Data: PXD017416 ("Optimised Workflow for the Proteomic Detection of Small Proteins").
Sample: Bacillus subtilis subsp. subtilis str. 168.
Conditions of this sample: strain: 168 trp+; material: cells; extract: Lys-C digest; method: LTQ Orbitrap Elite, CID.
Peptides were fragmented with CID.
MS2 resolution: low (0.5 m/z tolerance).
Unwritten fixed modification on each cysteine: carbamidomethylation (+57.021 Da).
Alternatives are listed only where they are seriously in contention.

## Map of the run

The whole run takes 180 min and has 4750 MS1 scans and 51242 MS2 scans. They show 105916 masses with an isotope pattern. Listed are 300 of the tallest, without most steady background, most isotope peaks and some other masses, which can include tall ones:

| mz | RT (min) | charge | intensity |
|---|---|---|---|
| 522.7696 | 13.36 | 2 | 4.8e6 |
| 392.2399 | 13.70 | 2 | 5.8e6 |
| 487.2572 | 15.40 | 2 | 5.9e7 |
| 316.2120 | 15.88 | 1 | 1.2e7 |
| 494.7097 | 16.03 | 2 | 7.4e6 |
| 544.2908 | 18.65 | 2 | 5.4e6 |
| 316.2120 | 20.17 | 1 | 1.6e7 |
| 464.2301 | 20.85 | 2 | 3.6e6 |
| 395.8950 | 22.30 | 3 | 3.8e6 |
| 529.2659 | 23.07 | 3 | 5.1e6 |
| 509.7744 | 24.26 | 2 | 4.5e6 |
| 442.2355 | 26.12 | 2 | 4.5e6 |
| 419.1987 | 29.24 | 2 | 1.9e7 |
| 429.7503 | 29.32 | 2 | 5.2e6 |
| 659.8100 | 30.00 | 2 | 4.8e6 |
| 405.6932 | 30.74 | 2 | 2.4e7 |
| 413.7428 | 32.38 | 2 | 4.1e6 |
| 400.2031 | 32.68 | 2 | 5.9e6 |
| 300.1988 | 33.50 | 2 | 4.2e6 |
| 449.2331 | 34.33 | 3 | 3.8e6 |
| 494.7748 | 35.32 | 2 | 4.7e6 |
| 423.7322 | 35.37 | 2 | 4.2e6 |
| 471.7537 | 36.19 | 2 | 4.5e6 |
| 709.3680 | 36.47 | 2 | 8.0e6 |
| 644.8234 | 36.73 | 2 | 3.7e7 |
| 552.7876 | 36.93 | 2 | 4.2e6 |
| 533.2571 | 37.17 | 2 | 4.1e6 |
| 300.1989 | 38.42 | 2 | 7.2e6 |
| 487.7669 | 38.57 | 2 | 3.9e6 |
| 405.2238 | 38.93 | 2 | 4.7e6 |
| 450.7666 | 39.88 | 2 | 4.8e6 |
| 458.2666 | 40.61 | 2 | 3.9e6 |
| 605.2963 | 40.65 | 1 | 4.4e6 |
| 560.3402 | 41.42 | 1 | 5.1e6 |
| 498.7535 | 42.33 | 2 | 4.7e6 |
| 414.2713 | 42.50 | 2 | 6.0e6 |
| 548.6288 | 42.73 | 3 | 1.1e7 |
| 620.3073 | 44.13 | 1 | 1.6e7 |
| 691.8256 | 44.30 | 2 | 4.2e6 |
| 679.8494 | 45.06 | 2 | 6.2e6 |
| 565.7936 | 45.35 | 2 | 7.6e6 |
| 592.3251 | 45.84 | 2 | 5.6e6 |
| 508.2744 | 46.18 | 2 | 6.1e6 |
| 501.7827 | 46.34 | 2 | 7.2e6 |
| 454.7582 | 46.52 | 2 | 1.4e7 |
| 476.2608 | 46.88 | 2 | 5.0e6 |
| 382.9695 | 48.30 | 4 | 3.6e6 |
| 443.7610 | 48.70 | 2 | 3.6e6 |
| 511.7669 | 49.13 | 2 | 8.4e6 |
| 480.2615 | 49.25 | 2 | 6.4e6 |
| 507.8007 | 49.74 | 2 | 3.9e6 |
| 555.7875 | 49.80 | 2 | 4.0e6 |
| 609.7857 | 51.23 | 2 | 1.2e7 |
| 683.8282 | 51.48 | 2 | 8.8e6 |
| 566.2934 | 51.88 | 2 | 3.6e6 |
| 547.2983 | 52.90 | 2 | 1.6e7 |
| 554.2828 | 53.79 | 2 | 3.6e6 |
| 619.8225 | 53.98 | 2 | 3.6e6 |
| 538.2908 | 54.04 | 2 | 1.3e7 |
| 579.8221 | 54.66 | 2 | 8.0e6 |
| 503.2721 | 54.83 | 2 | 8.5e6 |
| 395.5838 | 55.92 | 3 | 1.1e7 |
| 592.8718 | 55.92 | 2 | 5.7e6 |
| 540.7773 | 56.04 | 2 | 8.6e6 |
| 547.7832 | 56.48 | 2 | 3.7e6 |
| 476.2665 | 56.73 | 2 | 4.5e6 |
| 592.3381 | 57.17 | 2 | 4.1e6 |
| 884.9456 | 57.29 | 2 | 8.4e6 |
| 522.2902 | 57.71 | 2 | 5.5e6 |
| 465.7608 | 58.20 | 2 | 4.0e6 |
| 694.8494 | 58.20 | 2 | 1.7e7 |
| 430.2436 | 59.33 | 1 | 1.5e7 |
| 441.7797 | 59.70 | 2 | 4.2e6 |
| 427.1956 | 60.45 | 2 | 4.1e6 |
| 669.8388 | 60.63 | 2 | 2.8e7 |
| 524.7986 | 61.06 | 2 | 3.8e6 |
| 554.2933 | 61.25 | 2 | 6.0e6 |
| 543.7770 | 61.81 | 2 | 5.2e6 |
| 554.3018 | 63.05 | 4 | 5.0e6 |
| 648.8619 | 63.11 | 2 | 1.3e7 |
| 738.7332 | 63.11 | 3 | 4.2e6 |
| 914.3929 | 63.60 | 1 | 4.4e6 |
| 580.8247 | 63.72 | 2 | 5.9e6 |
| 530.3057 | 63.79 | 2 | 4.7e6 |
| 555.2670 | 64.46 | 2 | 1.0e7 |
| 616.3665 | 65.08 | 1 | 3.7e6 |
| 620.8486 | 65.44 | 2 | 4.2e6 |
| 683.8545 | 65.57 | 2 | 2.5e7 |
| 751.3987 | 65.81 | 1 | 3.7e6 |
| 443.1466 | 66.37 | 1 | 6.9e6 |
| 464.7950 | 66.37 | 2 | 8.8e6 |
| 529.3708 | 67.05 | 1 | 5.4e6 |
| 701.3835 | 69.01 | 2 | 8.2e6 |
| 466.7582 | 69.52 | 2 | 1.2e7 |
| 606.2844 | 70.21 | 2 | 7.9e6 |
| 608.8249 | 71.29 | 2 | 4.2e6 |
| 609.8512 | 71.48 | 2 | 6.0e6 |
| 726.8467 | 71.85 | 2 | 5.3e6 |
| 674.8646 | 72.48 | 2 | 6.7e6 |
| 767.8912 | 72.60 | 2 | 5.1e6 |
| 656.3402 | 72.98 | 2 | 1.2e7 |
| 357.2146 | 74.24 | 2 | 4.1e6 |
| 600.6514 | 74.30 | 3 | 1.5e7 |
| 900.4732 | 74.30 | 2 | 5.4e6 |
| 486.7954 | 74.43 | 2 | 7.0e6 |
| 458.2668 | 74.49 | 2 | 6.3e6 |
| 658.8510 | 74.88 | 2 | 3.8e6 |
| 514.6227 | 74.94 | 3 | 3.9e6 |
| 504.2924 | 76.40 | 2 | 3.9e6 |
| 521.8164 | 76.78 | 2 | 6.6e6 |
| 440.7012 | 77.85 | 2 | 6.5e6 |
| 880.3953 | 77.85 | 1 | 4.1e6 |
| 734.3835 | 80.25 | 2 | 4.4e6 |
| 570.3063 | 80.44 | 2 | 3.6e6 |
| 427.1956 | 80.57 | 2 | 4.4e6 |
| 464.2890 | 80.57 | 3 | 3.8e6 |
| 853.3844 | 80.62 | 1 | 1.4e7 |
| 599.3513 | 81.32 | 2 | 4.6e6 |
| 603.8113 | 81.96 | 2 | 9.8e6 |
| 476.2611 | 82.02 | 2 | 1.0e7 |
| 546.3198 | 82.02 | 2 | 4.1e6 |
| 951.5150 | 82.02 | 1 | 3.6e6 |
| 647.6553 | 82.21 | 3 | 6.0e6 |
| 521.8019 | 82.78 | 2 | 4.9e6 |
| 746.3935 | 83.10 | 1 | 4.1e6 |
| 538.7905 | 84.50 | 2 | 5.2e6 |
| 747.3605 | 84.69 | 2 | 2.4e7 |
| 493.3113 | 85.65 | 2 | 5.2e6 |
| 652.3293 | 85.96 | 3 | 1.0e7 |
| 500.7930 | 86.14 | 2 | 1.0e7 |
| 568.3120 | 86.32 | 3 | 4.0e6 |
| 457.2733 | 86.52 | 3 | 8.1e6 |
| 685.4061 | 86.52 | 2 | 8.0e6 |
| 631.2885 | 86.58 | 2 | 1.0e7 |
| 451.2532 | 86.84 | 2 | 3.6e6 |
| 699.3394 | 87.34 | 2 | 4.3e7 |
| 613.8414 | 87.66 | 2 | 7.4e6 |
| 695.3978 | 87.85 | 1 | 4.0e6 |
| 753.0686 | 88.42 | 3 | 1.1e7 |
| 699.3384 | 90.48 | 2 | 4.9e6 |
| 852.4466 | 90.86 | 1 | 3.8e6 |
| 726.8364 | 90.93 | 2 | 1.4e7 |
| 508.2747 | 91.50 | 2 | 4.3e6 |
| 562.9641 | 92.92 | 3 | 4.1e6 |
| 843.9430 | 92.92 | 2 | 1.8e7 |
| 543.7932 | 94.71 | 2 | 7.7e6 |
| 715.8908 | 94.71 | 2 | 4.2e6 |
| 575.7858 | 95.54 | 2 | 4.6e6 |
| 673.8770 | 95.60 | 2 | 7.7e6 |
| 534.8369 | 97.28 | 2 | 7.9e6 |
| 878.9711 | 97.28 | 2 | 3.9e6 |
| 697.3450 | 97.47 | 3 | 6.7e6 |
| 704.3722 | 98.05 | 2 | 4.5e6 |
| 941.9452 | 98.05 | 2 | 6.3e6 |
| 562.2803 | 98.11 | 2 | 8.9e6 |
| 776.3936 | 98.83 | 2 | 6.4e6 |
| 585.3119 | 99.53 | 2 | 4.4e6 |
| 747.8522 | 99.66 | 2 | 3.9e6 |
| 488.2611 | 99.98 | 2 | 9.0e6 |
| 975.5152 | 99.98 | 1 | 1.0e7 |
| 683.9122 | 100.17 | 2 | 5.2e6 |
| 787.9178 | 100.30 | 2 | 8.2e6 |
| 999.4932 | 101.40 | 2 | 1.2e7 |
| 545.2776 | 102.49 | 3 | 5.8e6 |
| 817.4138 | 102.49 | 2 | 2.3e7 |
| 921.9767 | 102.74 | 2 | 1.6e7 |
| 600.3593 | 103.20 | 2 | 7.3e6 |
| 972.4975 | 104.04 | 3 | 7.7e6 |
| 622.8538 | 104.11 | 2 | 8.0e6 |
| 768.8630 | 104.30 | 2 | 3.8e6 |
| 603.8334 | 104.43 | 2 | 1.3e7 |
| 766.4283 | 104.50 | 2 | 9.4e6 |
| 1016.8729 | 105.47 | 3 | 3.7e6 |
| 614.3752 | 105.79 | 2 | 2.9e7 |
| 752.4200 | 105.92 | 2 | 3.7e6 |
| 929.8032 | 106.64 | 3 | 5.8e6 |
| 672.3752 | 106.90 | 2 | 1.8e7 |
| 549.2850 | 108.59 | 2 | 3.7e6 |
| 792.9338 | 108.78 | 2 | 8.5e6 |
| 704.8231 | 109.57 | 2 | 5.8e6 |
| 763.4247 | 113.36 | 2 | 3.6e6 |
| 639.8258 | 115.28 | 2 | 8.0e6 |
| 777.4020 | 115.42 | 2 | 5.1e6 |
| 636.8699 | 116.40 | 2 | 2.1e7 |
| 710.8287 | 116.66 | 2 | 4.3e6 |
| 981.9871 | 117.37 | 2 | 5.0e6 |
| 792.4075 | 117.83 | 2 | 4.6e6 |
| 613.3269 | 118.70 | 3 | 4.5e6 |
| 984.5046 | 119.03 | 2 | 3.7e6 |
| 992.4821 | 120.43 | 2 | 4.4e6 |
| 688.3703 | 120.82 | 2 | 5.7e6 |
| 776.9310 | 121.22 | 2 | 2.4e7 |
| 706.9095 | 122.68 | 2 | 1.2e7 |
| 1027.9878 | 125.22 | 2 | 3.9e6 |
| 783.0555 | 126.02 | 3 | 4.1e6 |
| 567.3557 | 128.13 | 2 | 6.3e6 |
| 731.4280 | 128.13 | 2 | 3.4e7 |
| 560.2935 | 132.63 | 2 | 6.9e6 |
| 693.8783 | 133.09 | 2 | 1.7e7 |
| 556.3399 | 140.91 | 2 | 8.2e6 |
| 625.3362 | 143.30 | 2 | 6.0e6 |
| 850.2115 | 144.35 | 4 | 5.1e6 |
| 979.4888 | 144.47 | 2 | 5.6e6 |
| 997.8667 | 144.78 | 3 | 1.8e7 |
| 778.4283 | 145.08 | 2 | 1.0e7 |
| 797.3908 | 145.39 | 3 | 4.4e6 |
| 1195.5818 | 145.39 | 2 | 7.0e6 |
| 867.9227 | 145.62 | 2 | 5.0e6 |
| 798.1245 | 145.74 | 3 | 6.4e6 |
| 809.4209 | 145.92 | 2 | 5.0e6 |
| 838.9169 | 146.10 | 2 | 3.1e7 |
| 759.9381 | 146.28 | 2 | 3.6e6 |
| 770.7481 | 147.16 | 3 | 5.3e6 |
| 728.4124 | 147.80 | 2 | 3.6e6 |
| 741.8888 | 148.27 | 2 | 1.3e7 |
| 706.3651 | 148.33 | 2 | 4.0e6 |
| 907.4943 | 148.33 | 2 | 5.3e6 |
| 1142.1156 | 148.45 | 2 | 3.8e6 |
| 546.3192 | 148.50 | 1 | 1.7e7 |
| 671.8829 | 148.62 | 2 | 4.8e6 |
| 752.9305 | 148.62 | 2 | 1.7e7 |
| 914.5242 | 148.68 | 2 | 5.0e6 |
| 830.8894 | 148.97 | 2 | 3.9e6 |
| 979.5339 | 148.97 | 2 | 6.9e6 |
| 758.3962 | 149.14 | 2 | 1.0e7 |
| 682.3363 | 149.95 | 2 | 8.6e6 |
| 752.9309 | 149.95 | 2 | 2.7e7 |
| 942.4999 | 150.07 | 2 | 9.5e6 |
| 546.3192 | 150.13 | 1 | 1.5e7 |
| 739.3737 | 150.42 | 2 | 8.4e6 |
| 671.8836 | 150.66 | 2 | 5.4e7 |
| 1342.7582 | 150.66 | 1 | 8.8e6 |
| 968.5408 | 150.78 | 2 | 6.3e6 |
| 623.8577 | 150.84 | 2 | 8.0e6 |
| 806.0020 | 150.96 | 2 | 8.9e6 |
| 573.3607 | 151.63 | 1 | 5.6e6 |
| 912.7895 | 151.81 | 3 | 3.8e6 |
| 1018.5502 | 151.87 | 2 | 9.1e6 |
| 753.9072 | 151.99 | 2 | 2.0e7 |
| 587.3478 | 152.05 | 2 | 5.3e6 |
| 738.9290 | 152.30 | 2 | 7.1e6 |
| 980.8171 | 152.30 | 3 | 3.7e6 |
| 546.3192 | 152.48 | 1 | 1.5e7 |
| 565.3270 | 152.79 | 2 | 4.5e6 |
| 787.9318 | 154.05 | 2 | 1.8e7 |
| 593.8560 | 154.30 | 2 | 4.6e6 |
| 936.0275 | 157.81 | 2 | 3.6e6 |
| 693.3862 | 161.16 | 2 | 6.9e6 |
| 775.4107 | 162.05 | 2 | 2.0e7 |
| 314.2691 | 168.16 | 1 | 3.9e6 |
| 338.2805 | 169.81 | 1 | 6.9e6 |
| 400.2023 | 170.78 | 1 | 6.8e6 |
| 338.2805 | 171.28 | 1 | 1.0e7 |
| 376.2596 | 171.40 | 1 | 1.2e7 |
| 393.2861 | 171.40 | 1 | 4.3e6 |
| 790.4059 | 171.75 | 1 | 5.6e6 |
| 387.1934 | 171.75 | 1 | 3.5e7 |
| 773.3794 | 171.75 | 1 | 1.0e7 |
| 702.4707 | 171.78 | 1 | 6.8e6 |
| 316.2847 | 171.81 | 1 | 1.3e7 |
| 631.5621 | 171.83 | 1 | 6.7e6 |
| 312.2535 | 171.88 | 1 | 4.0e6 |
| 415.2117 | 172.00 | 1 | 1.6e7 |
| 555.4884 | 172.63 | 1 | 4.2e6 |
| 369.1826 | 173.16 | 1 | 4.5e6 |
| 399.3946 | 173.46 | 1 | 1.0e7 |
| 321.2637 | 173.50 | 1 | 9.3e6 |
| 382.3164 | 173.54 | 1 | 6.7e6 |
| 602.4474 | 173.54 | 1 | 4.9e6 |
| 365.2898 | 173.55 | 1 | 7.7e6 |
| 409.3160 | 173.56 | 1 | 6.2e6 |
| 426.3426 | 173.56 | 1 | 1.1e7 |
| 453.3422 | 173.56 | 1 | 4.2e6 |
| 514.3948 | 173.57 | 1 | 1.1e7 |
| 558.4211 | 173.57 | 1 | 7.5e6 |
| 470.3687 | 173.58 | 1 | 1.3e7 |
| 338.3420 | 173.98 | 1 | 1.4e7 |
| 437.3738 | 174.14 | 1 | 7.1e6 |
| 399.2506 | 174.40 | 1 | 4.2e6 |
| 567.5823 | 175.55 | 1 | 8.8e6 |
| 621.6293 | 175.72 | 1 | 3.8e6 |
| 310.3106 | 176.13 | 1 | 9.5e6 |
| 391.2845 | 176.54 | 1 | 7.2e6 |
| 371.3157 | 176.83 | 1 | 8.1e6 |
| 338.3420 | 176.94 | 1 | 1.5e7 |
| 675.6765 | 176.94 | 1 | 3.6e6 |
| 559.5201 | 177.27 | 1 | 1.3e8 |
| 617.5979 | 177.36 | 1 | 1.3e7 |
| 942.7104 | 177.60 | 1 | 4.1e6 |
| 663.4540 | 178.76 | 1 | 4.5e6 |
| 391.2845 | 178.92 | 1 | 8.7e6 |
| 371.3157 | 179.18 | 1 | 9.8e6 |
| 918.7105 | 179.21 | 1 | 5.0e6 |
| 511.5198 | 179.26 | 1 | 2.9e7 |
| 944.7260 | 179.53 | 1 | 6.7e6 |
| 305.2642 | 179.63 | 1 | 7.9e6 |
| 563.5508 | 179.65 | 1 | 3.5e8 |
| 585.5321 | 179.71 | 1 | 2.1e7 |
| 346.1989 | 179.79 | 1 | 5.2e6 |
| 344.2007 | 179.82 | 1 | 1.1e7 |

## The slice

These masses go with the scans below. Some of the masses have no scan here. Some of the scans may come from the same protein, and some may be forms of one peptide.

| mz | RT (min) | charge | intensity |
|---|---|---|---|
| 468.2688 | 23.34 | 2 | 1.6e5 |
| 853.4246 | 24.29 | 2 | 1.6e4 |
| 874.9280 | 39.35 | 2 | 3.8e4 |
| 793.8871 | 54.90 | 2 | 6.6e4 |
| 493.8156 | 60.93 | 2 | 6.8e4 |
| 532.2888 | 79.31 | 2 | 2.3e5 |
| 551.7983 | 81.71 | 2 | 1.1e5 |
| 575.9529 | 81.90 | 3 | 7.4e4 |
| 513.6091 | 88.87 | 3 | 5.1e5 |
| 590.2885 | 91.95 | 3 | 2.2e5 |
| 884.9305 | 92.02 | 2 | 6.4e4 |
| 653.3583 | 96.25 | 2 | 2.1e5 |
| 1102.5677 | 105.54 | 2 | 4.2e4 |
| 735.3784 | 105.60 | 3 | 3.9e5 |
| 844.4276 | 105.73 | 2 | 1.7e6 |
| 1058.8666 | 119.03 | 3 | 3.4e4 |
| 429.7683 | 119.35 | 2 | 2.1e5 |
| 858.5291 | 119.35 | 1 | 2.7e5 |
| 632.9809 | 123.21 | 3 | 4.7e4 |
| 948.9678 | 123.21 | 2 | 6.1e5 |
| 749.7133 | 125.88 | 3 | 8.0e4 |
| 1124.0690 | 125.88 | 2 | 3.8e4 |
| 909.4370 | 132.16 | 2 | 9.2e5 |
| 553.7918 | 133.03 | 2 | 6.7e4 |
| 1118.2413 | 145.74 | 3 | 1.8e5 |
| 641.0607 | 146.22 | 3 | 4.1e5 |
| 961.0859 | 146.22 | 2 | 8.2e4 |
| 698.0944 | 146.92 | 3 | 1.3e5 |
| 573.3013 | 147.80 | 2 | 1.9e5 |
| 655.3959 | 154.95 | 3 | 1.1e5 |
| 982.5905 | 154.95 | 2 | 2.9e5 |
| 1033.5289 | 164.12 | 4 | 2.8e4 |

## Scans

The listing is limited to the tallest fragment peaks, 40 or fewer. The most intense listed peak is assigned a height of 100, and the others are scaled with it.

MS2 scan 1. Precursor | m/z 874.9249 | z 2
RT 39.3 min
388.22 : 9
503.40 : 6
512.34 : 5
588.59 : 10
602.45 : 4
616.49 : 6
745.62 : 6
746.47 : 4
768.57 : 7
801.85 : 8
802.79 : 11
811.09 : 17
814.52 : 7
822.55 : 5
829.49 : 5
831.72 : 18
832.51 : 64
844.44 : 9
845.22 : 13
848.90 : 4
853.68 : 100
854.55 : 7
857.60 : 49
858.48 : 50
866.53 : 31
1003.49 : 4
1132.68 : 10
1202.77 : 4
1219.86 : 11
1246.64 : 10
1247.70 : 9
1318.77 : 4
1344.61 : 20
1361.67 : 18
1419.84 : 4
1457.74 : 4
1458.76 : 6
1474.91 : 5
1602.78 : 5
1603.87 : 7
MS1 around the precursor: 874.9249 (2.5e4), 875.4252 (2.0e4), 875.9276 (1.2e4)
Top candidate: [+43.0058]-NTASLSTERQDDIQK (prob. 85%)
Peak assignments:
388.22,y3
503.40,y4
746.47,y6
1132.68,y9
1219.86,y10
1419.84,y12
1003.49,b9
1246.64,b11
1361.67,b12
1474.91,b13
1602.78,b14
801.85,b14++
1202.77,y10-NH3
512.34,b5-H2O
829.49,b8-H2O
1344.61,b12-NH3
1457.74,b13-NH3
1247.70,b11 13C
1603.87,b14 13C

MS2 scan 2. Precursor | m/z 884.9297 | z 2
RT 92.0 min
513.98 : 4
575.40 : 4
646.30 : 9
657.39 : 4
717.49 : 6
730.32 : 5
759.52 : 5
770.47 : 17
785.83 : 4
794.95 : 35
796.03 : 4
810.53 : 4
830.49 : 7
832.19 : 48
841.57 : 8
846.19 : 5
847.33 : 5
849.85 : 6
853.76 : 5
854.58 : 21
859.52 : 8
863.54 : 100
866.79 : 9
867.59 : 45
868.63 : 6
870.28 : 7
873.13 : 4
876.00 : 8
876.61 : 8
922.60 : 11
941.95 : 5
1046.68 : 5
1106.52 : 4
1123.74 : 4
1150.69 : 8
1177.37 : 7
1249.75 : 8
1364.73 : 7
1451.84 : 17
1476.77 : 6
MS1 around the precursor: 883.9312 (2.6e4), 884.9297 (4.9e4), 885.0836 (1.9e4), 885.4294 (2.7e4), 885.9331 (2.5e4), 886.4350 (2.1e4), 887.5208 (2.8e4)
Top candidate: [+43.0058]-HHSDVDIYIAALDEK (prob. 90%)
Peak assignments:
575.40,y5
646.30,y6
759.52,y7
922.60,y8
1150.69,y10
1249.75,y11
1364.73,y12
1451.84,y13
794.95,y14++
847.33,b7
1123.74,b9
1106.52,b9-NH3
1476.77,b13-NH3
876.00,parent-H2O++

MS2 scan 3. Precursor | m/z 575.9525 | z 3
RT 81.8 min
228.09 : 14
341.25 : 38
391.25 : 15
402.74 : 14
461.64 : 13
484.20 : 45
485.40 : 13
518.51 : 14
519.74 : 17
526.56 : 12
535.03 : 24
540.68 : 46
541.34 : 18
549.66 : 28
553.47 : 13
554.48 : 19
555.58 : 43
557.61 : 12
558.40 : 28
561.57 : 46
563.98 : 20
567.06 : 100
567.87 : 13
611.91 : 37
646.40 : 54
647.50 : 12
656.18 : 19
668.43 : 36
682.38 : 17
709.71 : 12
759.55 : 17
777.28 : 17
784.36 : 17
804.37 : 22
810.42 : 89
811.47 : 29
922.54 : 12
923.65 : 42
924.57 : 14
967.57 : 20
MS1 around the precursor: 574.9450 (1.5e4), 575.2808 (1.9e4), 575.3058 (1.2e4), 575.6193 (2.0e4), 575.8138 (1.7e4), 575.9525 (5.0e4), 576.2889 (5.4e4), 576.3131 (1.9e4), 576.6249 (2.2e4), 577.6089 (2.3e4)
Relative to scan 2, the neutral mass is about 43.01 Da lighter. Shared peaks include scan 2's y6, y7 and y8. Moved by the same mass: that scan's b7 to 804.37.
Top candidate: HHSDVDIYIAALDEK (prob. 99%)
Peak assignments:
391.25,y3
646.40,y6
759.55,y7
922.54,y8
461.64,y8++
518.51,y9++
804.37,b7
402.74,b7++
967.57,b8
484.20,b8++
540.68,b9++
611.91,b11++
668.43,b12++
558.40,y5-NH3 or b5-H2O
647.50,y6 13C

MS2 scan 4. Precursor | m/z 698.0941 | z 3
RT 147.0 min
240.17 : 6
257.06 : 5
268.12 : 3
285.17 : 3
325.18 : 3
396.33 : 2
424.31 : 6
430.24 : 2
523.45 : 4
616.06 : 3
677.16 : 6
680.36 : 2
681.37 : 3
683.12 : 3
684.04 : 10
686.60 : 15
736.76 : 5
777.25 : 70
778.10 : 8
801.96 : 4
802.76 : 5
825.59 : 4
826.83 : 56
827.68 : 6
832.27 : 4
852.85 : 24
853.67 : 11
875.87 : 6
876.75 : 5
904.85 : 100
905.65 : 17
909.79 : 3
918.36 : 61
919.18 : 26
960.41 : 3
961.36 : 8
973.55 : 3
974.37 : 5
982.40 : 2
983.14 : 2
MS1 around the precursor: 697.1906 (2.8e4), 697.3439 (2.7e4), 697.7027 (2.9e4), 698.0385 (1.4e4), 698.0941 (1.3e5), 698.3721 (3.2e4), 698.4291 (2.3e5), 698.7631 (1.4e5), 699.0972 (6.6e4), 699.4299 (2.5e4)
Top candidate: [+43.0058]-KLGVVPILRAGLGMVDGILK (prob. 30%); or K[+43.0058]LGVVPILRAGLGMVDGILK (prob. 5%)
Same sequence; the site is what is uncertain.
Peak assignments for the leading candidate:
430.24,y4
777.25,y15++
826.83,y16++
904.85,y18++
961.36,y19++
285.17,b2
973.55,b19++
268.12,b2-NH3
325.18,b3-NH3
424.31,b4-NH3

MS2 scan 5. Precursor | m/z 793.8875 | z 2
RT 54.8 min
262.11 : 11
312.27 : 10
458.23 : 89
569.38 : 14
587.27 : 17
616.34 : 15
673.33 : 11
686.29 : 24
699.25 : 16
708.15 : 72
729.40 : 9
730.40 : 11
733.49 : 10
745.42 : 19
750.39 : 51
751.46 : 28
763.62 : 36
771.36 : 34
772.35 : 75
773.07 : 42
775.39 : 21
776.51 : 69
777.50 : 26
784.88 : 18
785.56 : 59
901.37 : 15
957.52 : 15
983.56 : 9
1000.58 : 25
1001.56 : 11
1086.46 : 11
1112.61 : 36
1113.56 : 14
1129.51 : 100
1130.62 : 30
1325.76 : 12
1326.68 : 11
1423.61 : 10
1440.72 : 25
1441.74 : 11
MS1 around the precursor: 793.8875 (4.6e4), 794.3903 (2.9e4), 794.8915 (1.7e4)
Top candidate: unknown

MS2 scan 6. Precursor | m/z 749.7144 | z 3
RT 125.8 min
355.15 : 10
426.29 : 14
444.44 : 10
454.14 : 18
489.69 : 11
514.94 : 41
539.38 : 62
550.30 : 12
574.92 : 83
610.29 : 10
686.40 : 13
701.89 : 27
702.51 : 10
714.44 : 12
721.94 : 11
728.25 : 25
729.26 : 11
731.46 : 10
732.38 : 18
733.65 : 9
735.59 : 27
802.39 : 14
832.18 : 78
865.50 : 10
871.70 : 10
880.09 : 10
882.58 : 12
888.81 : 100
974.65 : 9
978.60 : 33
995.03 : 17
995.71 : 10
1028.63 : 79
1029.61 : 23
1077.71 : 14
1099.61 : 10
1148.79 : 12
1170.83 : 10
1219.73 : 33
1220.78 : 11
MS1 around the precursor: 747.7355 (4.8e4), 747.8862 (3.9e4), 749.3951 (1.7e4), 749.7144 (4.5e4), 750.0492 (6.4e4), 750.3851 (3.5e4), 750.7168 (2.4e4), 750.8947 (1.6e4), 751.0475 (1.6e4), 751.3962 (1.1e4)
Top candidate: [+43.0058]-NIRFMCLVAAPEGVEELQK (prob. 35%)
Peak assignments:
802.39,y7
1028.63,y9
514.94,y9++
1099.61,y10
550.30,y10++
1170.83,y11
865.50,b6
978.60,b7
1077.71,b8
539.38,b8++
1148.79,b9
574.92,b9++
1219.73,b10
610.29,b10++
714.44,b12-H2O++
1029.61,y9 13C
1220.78,b10 13C

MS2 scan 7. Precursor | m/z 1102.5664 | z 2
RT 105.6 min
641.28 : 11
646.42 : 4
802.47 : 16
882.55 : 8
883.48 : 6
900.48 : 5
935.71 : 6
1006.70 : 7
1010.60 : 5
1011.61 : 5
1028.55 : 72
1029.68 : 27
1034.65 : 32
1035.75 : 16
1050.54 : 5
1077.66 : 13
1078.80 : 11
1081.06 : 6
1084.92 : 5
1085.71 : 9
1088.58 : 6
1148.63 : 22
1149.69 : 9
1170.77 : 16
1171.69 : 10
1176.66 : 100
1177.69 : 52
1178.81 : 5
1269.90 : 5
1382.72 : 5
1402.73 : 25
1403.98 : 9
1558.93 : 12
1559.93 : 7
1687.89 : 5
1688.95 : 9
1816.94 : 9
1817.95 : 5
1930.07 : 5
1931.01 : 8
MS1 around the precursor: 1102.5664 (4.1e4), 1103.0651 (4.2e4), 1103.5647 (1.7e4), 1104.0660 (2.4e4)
Top candidate: NIRFMCLVAAPEGVEELQK (prob. 99%)
Peak assignments:
646.42,y5
802.47,y7
1028.55,y9
1170.77,y11
1269.90,y12
1382.72,y13
935.71,b7
1034.65,b8
1176.66,b10
1402.73,b12
1558.93,b14
1687.89,b15
1816.94,b16
1930.07,b17
1010.60,y9-H2O
1011.61,y9-NH3
1088.58,b9-NH3
1006.70,a8
1077.66,a9
1148.63,a10
1029.68,y9 13C
1035.75,b8 13C
1171.69,y11 13C
1177.69,b10 13C
1559.93,b14 13C
1817.95,b16 13C

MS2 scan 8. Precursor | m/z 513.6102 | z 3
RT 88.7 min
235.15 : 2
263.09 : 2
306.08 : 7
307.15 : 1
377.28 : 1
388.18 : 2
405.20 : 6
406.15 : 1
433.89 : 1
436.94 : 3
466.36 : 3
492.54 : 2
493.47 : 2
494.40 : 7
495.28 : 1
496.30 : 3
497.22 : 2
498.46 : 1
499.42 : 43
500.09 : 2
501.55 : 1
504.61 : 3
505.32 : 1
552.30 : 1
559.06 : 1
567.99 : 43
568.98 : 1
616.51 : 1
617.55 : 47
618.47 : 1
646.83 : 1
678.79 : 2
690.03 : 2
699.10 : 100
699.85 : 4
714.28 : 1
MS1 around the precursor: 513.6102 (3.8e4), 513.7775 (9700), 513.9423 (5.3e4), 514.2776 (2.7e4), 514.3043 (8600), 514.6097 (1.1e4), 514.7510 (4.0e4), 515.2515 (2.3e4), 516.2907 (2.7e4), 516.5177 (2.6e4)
Top candidate: [+43.0058]-VYVFDHPLIQHK (prob. 80%)
Peak assignments:
436.94,y7++
494.40,y8++
567.99,y9++
617.55,y10++
699.10,y11++
466.36,y11+++
306.08,b2
405.20,b3
690.03,y11-H2O++
406.15,b3 13C

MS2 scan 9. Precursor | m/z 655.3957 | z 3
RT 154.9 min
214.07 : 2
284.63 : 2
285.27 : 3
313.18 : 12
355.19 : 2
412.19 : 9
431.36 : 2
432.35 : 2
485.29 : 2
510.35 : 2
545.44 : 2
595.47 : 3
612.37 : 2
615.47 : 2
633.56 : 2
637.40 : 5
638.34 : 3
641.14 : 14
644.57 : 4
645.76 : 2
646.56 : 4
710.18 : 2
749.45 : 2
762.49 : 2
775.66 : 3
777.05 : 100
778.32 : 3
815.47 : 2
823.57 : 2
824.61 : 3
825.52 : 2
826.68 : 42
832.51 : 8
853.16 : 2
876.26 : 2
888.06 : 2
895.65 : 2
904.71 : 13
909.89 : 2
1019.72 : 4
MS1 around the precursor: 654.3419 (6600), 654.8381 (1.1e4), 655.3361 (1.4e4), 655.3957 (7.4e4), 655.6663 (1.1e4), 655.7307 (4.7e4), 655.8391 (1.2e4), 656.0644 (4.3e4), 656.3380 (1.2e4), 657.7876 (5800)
Top candidate: [+43.0058]-LGVVPILRAGLGMVDGILK (prob. 85%)
Peak assignments:
545.44,y5
644.57,y6
775.66,y7
832.51,y8
777.05,y15++
826.68,y16++
904.71,y18++
313.18,b3
412.19,b4
1019.72,b10
595.47,b12++
853.16,b17++
909.89,b18++
895.65,y18-H2O++
285.27,a3
645.76,y6 13C

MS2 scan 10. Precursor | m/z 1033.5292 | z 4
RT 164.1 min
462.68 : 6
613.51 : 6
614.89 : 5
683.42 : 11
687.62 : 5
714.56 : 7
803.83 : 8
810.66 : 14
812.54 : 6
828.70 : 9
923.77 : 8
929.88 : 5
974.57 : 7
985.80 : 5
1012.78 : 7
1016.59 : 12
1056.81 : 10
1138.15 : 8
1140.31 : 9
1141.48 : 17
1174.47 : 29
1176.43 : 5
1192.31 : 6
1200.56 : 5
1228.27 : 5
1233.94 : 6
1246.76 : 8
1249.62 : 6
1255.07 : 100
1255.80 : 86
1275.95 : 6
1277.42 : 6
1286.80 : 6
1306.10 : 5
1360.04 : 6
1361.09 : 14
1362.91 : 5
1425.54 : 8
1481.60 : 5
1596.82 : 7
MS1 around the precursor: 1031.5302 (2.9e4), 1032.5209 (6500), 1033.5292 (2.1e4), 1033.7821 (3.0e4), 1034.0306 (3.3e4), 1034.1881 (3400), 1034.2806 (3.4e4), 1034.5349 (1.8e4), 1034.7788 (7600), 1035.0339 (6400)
Top candidate: [+43.0058]-DFRELVDEVATLMAFEITRDLPLEEVDINTPVQAAK (prob. 30%)
Peak assignments:
613.51,y6
714.56,y7
828.70,y8
1056.81,y10
812.54,y15++
1176.43,y21++
1255.07,b21++
1360.04,b23++
1140.31,b29+++
810.66,y8-H2O
923.77,y9-H2O
687.62,b5-NH3
803.83,b6 or y15-H2O++

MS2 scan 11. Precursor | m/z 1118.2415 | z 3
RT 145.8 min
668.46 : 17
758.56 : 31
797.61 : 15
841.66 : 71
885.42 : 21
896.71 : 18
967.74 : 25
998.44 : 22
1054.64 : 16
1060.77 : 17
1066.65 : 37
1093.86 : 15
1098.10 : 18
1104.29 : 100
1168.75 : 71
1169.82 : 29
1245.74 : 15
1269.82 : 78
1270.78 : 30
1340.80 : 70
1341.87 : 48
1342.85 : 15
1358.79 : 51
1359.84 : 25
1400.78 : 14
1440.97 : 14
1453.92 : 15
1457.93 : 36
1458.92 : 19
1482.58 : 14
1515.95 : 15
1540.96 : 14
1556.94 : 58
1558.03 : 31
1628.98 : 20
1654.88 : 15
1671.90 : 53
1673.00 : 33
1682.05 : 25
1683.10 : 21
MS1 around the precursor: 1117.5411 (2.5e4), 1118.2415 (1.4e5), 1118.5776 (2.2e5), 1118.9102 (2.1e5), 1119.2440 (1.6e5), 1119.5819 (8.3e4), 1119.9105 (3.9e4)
Top candidate: [+43.0058]-LPSDVEEREFIVVDPMLATGGSAVEAIHSLK (prob. 55%)
Peak assignments:
668.46,y6
797.61,y7
896.71,y8
967.74,y9
1168.75,y12
1269.82,y13
1340.80,y14
1453.92,y15
1682.05,y17
841.66,y17++
1066.65,y30+++
1245.74,b10
1358.79,b11
1457.93,b12
1556.94,b13
1671.90,b14
885.42,b15++
1654.88,b14-NH3
998.44,y20++ or b17-H2O++
1054.64,y10 or y21++
1169.82,y12 13C
1341.87,y14 13C
1359.84,b11 13C
1458.92,b12 13C
1558.03,b13 13C
1673.00,b14 13C
1683.10,y17 13C

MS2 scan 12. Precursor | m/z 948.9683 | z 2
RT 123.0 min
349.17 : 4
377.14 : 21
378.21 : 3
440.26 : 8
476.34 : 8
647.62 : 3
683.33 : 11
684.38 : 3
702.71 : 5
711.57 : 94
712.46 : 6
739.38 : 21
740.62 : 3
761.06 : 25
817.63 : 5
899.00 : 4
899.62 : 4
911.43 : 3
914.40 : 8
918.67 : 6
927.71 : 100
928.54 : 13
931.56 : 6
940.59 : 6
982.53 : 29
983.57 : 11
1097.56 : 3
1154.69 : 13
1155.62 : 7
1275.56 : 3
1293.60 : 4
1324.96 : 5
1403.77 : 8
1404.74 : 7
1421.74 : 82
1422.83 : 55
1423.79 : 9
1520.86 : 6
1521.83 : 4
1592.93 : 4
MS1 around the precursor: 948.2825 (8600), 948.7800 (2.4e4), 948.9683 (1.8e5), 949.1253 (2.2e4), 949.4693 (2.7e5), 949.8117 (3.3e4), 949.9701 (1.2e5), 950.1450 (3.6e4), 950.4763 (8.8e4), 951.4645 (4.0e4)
Top candidate: [+43.0058]-GYIVPGLGDAGDRMFGTK (prob. 85%)
Peak assignments:
739.38,y6
911.43,y8
982.53,y9
1097.56,y10
1154.69,y11
1421.74,y14
711.57,y14++
1520.86,y15
761.06,y15++
817.63,y16++
899.00,y17++
377.14,b3
476.34,b4
1592.93,b15
1403.77,y14-H2O
349.17,a3
378.21,b3 13C
983.57,y9 13C
1155.62,y11 13C
1422.83,y14 13C
1521.83,y15 13C

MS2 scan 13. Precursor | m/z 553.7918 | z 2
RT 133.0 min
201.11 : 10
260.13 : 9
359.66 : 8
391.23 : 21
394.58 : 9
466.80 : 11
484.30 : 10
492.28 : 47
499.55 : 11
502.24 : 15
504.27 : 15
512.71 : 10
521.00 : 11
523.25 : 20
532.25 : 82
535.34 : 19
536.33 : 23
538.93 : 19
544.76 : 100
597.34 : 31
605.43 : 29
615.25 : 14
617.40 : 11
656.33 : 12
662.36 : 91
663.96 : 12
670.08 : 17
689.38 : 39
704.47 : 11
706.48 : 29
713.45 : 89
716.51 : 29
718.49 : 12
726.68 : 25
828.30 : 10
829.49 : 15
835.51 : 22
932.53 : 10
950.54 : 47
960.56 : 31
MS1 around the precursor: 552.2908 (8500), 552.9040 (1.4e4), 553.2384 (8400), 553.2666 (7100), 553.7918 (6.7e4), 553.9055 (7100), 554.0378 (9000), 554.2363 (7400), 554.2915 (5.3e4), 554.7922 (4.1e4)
Top candidate: [+43.0058]-LDETLTMLK (prob. 85%)
Peak assignments:
260.13,y2
391.23,y3
492.28,y4
605.43,y5
706.48,y6
835.51,y7
950.54,y8
502.24,b4
615.25,b5
716.51,b6
960.56,b8
484.30,b4-H2O
597.34,b5-H2O
829.49,b7-H2O
932.53,y8-H2O or a8
544.76,parent-H2O++

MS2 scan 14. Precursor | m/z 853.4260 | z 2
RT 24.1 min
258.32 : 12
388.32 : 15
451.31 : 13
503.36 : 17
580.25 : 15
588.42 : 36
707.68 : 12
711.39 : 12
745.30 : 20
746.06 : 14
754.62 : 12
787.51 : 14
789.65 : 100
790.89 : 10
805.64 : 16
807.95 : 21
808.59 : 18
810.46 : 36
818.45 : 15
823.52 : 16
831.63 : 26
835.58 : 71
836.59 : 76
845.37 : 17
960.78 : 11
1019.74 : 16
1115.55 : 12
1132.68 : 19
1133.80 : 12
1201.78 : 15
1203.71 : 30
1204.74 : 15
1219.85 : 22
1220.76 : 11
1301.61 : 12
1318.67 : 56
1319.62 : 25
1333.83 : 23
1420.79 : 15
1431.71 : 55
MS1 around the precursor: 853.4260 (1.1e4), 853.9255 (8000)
Relative to scan 1, this peptide measures about 43.00 Da lighter. The peaks in common include scan 1's y3, y4, y9 and y10. Moved by the same mass: scan 1's b11 to 1203.71, b12 to 1318.67, b13 to 1431.71.
Top candidate: NTASLSTERQDDIQK (prob. 90%)
Peak assignments:
388.32,y3
503.36,y4
1132.68,y9
1219.85,y10
1203.71,b11
1318.67,b12
1431.71,b13
258.32,y2-NH3
1115.55,y9-NH3
1301.61,b12-NH3
787.51,b8-NH3 or y14-H2O++
1133.80,y9 13C
1204.74,b11 13C
1220.76,y10 13C
1319.62,b12 13C

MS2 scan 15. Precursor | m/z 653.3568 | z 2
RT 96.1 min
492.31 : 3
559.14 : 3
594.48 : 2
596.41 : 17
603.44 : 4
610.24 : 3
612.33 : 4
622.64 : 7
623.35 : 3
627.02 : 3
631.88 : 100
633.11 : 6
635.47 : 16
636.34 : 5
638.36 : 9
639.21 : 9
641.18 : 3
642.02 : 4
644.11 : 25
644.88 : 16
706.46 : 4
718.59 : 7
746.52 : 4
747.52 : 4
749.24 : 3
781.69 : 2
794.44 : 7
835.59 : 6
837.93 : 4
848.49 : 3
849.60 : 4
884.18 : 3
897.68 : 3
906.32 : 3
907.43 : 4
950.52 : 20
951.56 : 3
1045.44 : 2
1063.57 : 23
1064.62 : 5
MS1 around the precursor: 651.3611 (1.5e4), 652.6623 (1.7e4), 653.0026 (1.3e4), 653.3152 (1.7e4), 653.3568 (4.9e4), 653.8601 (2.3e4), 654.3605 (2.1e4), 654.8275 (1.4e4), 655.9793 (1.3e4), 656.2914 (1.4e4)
Compared with scan 13, the neutral mass is about 199.13 Da heavier. Shared peaks include scan 13's y4, y6, y7 and y8.
Top candidate: [+43.0058]-AKLDETLTMLK (prob. 85%)
Peak assignments:
492.31,y4
706.46,y6
835.59,y7
950.52,y8
1063.57,y9
596.41,y10++
644.11,parent-H2O++
951.56,y8 13C
1064.62,y9 13C

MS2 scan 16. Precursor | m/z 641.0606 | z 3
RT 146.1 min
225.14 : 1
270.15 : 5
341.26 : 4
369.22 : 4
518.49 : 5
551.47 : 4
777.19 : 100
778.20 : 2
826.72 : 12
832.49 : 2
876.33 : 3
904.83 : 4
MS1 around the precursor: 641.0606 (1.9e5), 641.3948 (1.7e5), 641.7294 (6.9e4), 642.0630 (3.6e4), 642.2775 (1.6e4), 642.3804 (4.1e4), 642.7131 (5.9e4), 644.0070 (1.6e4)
Against scan 9, the neutral mass is about 43.01 Da lighter. Recurring here: scan 9's y8, y15++, y16++ and y18++. Moved by the same mass: that scan's b3 to 270.15, b4 to 369.22.
Top candidate: LGVVPILRAGLGMVDGILK (prob. 90%)
Peak assignments:
832.49,y8
777.19,y15++
518.49,y15+++
826.72,y16++
876.33,y17++
904.83,y18++
270.15,b3
369.22,b4
341.26,a4

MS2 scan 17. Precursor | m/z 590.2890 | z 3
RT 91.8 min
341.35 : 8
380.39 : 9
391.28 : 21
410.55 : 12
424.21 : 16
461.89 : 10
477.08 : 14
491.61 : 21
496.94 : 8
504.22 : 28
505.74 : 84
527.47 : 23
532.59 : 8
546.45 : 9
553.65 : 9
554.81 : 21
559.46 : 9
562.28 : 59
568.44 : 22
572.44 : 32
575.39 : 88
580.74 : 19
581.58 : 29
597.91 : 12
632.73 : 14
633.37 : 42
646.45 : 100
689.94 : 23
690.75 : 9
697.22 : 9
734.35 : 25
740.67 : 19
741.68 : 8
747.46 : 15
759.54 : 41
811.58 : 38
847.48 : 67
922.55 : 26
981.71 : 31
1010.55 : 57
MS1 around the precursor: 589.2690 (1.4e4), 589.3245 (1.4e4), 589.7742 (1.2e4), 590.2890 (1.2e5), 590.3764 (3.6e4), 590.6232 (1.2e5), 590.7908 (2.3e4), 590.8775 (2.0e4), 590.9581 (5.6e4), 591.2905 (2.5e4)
Same neutral mass as scan 2, at another charge and at about the same time. Shared peaks include scan 2's b7, y5, y6, y7 and y8.
Top candidate: [+43.0058]-HHSDVDIYIAALDEK (prob. 85%)
Peak assignments:
391.28,y3
504.22,y4
575.39,y5
646.45,y6
759.54,y7
380.39,y7++
922.55,y8
461.89,y8++
734.35,b6
847.48,b7
424.21,b7++
1010.55,b8
505.74,b8++
562.28,b9++
597.91,b10++
633.37,b11++
689.94,b12++
747.46,b13++
496.94,b8-H2O++

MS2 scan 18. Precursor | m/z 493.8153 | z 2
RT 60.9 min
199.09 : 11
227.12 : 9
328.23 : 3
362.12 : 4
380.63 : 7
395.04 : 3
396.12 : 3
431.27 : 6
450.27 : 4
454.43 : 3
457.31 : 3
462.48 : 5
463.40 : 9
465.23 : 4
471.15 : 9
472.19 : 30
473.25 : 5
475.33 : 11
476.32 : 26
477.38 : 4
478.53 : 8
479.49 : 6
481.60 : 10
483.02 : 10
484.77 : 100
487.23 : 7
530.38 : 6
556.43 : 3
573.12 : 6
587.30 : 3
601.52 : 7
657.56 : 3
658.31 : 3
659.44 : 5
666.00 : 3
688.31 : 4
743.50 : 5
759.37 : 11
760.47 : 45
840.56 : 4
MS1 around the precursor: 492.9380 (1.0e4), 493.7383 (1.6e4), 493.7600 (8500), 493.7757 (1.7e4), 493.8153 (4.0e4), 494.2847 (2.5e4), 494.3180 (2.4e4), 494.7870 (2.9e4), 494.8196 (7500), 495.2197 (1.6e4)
Top candidate: LITEVIK[+43.0058]K (prob. 85%)
Peak assignments:
431.27,y3
530.38,y4
659.44,y5
760.47,y6
227.12,b2
328.23,b3
457.31,b4
556.43,b5
840.56,b7
743.50,y6-NH3
199.09,a2
484.77,parent-H2O++

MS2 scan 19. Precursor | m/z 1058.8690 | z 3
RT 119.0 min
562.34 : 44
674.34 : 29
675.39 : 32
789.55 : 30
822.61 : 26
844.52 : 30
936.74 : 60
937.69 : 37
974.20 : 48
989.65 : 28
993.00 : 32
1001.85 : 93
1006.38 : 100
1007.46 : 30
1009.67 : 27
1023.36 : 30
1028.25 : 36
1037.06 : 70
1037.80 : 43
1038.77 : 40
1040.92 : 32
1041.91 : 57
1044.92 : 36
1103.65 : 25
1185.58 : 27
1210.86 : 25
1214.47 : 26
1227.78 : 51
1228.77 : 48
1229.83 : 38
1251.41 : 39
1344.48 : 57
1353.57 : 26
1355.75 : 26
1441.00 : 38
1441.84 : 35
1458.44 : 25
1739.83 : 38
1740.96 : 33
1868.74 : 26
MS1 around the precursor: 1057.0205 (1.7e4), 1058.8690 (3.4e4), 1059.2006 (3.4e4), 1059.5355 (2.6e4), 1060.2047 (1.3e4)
Top candidate: [+43.0058]-ILSTVVRTSLDKDETQNQNLSDADINNK (prob. 30%)
Peak assignments:
674.34,y6
789.55,y7
989.65,y9
1103.65,y10
974.20,y17++
1251.41,b22++
1344.48,b24++
1214.47,y11-NH3
1210.86,b11-H2O

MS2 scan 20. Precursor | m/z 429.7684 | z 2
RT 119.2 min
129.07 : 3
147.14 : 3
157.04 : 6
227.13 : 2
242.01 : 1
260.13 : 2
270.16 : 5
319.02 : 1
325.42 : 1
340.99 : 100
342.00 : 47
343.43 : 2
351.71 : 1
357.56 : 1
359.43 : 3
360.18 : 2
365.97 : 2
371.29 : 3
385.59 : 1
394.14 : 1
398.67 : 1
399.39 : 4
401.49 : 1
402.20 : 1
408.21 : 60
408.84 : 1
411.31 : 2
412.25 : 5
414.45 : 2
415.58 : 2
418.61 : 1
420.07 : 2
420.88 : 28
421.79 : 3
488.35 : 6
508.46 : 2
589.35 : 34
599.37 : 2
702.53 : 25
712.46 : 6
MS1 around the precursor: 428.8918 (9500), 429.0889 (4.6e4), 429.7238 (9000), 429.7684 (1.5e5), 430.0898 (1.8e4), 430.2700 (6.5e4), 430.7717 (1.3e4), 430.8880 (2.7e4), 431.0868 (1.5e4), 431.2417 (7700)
Top candidate: [+43.0058]-LITEVIK (prob. 90%)
Peak assignments:
147.14,y1
359.43,y3
488.35,y4
589.35,y5
702.53,y6
157.04,b1
270.16,b2
371.29,b3
599.37,b5
712.46,b6
420.88,parent-H2O++

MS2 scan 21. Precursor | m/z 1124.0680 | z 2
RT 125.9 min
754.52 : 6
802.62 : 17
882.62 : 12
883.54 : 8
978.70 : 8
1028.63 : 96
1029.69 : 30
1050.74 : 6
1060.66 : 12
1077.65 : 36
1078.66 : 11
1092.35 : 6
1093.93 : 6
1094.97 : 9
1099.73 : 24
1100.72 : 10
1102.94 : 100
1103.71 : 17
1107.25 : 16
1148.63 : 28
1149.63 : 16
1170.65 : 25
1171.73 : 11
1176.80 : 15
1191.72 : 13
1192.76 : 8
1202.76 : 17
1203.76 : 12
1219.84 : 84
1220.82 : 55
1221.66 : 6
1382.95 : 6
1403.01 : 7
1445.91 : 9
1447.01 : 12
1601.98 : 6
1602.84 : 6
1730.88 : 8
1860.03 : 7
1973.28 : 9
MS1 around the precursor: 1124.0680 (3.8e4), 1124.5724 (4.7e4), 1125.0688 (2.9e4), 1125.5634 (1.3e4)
Compared with scan 7, the neutral mass is about 43.00 Da heavier. Recurring here: that scan's y7, y9, y11 and y13. Shifted by that mass: that scan's b7 to 978.70, b8 to 1077.65, b10 to 1219.84, b12 to 1445.91, b14 to 1601.98.
Top candidate: [+43.0058]-NIRFMCLVAAPEGVEELQK (prob. 75%)
Peak assignments:
802.62,y7
1028.63,y9
1099.73,y10
1170.65,y11
1382.95,y13
978.70,b7
1077.65,b8
1148.63,b9
1219.84,b10
1445.91,b12
1601.98,b14
1730.88,b15
1860.03,b16
1973.28,b17
1060.66,b8-NH3
1202.76,b10-NH3
1191.72,a10
1029.69,y9 13C
1078.66,b8 13C
1100.72,y10 13C
1149.63,b9 13C
1171.73,y11 13C
1203.76,b10-NH3 13C
1220.82,b10 13C
1602.84,b14 13C

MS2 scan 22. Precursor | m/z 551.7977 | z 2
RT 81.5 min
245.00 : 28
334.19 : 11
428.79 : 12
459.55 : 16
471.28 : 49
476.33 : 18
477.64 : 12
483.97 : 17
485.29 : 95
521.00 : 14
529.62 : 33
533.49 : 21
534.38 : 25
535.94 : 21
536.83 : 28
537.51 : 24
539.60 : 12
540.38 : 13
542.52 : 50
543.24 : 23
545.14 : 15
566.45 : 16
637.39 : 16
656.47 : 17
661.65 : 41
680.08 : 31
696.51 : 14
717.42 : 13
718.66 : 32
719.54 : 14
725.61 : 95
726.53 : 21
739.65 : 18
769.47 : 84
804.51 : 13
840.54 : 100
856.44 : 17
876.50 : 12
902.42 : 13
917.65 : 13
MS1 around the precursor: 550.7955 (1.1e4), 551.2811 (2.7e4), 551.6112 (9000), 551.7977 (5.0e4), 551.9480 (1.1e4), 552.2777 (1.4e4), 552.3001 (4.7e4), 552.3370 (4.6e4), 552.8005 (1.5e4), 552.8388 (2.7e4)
Top candidate: LLRSWLAED (prob. 98%)
Peak assignments:
334.19,y3
876.50,y7
656.47,b5
769.47,b6
840.54,b7
485.29,b8++
542.52,parent-H2O++

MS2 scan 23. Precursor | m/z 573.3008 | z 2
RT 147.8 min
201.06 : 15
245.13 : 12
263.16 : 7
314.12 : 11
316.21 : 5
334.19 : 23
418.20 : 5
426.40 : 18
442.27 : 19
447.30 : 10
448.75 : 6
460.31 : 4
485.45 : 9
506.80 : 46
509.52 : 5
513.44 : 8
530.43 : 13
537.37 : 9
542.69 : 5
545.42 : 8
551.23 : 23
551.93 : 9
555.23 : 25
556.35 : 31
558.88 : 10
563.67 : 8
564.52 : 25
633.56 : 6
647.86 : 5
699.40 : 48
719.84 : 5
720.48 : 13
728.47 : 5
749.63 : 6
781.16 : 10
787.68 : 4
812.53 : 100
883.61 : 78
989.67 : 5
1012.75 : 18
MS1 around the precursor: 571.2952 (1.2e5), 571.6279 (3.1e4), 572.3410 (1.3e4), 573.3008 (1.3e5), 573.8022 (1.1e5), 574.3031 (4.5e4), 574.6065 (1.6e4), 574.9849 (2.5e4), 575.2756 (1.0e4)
Against scan 22, this peptide measures about 43.01 Da heavier. Shared peaks include scan 22's y3. Moved by the same mass, divided by the ion's charge: scan 22's b5 to 699.40, b6 to 812.53, b7 to 883.61, b8++ to 506.80.
Top candidate: [+43.0058]-LLRSWLAED (prob. 85%)
Peak assignments:
263.16,y2
334.19,y3
447.30,y4
633.56,y5
720.48,y6
989.67,y8
426.40,b3
513.44,b4
699.40,b5
812.53,b6
883.61,b7
1012.75,b8
506.80,b8++
245.13,y2-H2O
316.21,y3-H2O
485.45,a4
564.52,parent-H2O++

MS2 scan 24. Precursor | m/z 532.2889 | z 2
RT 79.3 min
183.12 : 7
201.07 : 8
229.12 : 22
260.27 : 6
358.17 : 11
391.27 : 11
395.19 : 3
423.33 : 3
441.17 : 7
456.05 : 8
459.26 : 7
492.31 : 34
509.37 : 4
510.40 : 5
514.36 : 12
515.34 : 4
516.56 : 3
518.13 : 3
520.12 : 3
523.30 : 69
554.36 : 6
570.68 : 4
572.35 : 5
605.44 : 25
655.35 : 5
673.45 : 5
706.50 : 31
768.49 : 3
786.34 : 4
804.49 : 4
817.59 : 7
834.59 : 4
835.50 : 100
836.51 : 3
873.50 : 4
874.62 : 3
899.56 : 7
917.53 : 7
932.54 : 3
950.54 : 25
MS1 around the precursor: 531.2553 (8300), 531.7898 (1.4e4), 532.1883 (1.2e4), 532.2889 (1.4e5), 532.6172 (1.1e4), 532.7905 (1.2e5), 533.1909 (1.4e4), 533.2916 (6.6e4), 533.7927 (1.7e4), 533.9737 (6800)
Compared with scan 13, the neutral mass is about 43.01 Da lighter. Recurring here: scan 13's y2, y3, y4, y5, y6, y7 and y8. Moved by the same mass: that scan's b4 to 459.26, b5 to 572.35, b6 to 673.45, b8 to 917.53.
Top candidate: LDETLTMLK (prob. 99%)
Peak assignments:
260.27,y2
391.27,y3
492.31,y4
605.44,y5
706.50,y6
835.50,y7
950.54,y8
229.12,b2
358.17,b3
459.26,b4
572.35,b5
673.45,b6
804.49,b7
917.53,b8
817.59,y7-H2O
932.54,y8-H2O
441.17,b4-H2O
554.36,b5-H2O
655.35,b6-H2O
786.34,b7-H2O
899.56,b8-H2O
201.07,a2
523.30,parent-H2O++
836.51,y7 13C

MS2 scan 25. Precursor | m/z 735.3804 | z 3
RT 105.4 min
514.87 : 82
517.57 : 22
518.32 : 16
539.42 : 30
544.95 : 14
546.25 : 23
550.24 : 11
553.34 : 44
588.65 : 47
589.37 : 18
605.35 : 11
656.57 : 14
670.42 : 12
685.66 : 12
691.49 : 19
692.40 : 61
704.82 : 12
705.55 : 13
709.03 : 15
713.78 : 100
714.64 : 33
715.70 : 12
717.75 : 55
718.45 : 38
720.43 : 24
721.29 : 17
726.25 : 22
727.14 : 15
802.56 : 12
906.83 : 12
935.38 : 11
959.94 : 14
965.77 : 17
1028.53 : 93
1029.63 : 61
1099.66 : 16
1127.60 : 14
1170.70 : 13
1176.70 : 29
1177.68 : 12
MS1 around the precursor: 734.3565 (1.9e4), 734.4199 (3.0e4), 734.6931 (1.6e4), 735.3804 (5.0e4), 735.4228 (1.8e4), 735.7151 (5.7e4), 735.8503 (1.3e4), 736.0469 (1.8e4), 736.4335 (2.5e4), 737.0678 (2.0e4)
The same neutral mass as scan 7, at another charge and at about the same time. The peaks in common include scan 7's b7, b10, y7, y9 and y11.
Top candidate: NIRFMCLVAAPEGVEELQK (prob. 99%)
Peak assignments:
517.57,y4
802.56,y7
1028.53,y9
514.87,y9++
1099.66,y10
550.24,y10++
1170.70,y11
935.38,b7
553.34,b9++
1176.70,b10
588.65,b10++
965.77,b17++
1177.68,b10 13C

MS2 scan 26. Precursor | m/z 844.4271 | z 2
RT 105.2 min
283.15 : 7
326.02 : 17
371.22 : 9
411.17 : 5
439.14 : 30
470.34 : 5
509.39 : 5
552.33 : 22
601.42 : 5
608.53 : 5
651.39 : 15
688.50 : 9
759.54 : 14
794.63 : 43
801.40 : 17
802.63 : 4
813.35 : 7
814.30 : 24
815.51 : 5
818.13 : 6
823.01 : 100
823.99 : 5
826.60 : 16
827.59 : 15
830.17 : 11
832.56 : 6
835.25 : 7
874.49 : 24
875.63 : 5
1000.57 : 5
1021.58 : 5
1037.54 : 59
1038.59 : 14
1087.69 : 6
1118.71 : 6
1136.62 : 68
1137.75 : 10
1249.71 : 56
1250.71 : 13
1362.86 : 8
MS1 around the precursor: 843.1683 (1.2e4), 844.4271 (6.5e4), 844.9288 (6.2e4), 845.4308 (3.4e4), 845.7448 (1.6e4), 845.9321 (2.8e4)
Top candidate: [+43.0058]-GPQIIVYDASMVSHK (prob. 90%)
Peak assignments:
371.22,y3
470.34,y4
601.42,y5
688.50,y6
759.54,y7
874.49,y8
1037.54,y9
1136.62,y10
1249.71,y11
1362.86,y12
794.63,y14++
326.02,b3
439.14,b4
552.33,b5
651.39,b6
814.30,b7
1000.57,b9
1087.69,b10
1118.71,y10-H2O
411.17,a4
875.63,y8 13C
1038.59,y9 13C
1137.75,y10 13C
1250.71,y11 13C

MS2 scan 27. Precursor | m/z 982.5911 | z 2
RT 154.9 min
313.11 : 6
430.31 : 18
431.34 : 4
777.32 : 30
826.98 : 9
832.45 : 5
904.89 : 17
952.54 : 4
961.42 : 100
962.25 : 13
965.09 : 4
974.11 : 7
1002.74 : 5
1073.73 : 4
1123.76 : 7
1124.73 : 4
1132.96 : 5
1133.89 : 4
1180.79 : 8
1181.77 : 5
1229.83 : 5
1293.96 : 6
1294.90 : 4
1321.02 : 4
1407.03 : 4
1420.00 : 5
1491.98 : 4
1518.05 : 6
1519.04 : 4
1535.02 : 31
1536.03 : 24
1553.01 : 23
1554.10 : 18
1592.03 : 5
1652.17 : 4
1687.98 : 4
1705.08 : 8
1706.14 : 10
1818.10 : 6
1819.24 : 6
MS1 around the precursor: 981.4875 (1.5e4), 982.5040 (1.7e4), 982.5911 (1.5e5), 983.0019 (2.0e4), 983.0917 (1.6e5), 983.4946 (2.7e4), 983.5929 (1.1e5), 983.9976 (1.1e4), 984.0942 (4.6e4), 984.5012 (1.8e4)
Same neutral mass as scan 9, in a different charge state and at about the same time. Shared peaks include scan 9's b3, y8, y15++, y16++ and y18++.
Top candidate: [+43.0058]-LGVVPILRAGLGMVDGILK (prob. 85%)
Peak assignments:
430.31,y4
832.45,y8
1073.73,y11
1229.83,y12
1553.01,y15
777.32,y15++
1652.17,y16
826.98,y16++
904.89,y18++
313.11,b3
1132.96,b11
1321.02,b13
1420.00,b14
1535.02,b15
1592.03,b16
1705.08,b17
1818.10,b18
1518.05,b15-NH3
1687.98,b17-NH3
431.34,y4 13C
1133.89,b11 13C
1519.04,b15-NH3 13C
1536.03,b15 13C
1554.10,y15 13C
1706.14,b17 13C
1819.24,b18 13C

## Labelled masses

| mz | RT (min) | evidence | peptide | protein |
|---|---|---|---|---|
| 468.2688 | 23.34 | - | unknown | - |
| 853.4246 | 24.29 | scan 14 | NTASLSTERQDDIQK | fliF |
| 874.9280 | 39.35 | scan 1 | [+43.0058]-NTASLSTERQDDIQK | fliF |
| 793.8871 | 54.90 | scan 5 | unknown | - |
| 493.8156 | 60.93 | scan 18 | LITEVIK[+43.0058]K | ysdC |
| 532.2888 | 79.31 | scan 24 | LDETLTMLK | ysdC |
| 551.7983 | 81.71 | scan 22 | LLRSWLAED | fliF |
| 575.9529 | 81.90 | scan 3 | HHSDVDIYIAALDEK | upp |
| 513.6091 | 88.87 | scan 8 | [+43.0058]-VYVFDHPLIQHK (uncertain) | upp, if the peptide is right |
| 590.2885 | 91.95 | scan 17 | [+43.0058]-HHSDVDIYIAALDEK | upp |
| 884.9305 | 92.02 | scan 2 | [+43.0058]-HHSDVDIYIAALDEK | upp |
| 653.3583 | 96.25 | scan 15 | [+43.0058]-AKLDETLTMLK | ysdC |
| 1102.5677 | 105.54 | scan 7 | NIRFMCLVAAPEGVEELQK | upp |
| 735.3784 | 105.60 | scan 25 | NIRFMCLVAAPEGVEELQK | upp |
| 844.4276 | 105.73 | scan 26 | [+43.0058]-GPQIIVYDASMVSHK | ysdC |
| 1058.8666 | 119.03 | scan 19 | [+43.0058]-ILSTVVRTSLDKDETQNQNLSDADINNK (only a guess) | fliF, if the peptide is right |
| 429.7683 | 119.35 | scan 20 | [+43.0058]-LITEVIK | ysdC |
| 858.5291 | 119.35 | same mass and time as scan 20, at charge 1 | [+43.0058]-LITEVIK | ysdC |
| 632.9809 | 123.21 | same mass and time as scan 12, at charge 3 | [+43.0058]-GYIVPGLGDAGDRMFGTK | upp |
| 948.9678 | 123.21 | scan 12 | [+43.0058]-GYIVPGLGDAGDRMFGTK | upp |
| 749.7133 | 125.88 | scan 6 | [+43.0058]-NIRFMCLVAAPEGVEELQK (only a guess) | upp, if the peptide is right |
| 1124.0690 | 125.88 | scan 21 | [+43.0058]-NIRFMCLVAAPEGVEELQK (uncertain) | upp, if the peptide is right |
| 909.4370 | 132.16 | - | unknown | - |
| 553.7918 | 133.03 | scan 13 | [+43.0058]-LDETLTMLK | ysdC |
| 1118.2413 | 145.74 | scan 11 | [+43.0058]-LPSDVEEREFIVVDPMLATGGSAVEAIHSLK (uncertain) | upp, if the peptide is right |
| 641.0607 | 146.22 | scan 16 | LGVVPILRAGLGMVDGILK | upp |
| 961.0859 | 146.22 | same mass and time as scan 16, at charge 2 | LGVVPILRAGLGMVDGILK | upp |
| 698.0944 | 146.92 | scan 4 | [+43.0058]-KLGVVPILRAGLGMVDGILK (only a guess) | upp, if the peptide is right |
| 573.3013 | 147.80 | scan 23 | [+43.0058]-LLRSWLAED | fliF |
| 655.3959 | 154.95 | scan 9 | [+43.0058]-LGVVPILRAGLGMVDGILK | upp |
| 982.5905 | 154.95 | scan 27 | [+43.0058]-LGVVPILRAGLGMVDGILK | upp |
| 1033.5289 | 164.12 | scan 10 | [+43.0058]-DFRELVDEVATLMAFEITRDLPLEEVDINTPVQAAK (only a guess) | upp, if the peptide is right |

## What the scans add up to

- Scans 1, 14, 22 and 23: 2 peptides of Flagellar M-ring protein (fliF, P23447). These scans cover residues 382-396 and 528-536 of its 536 residues. Scan 19 may belong here too.
- Scans 2, 3, 7, 9, 12, 16, 17, 25 and 27: 4 peptides of Uracil phosphoribosyltransferase (upp, P39149). These scans cover residues 72-90, 154-187 and 192-209 of its 209 residues. Scans 4, 6, 8, 10, 11 and 21 may belong here too.
- Scans 13, 15, 18, 20, 24 and 26: 5 peptides of Putative aminopeptidase YsdC (ysdC, P94521). These scans cover residues 2-12, 259-273 and 342-349 of its 361 residues.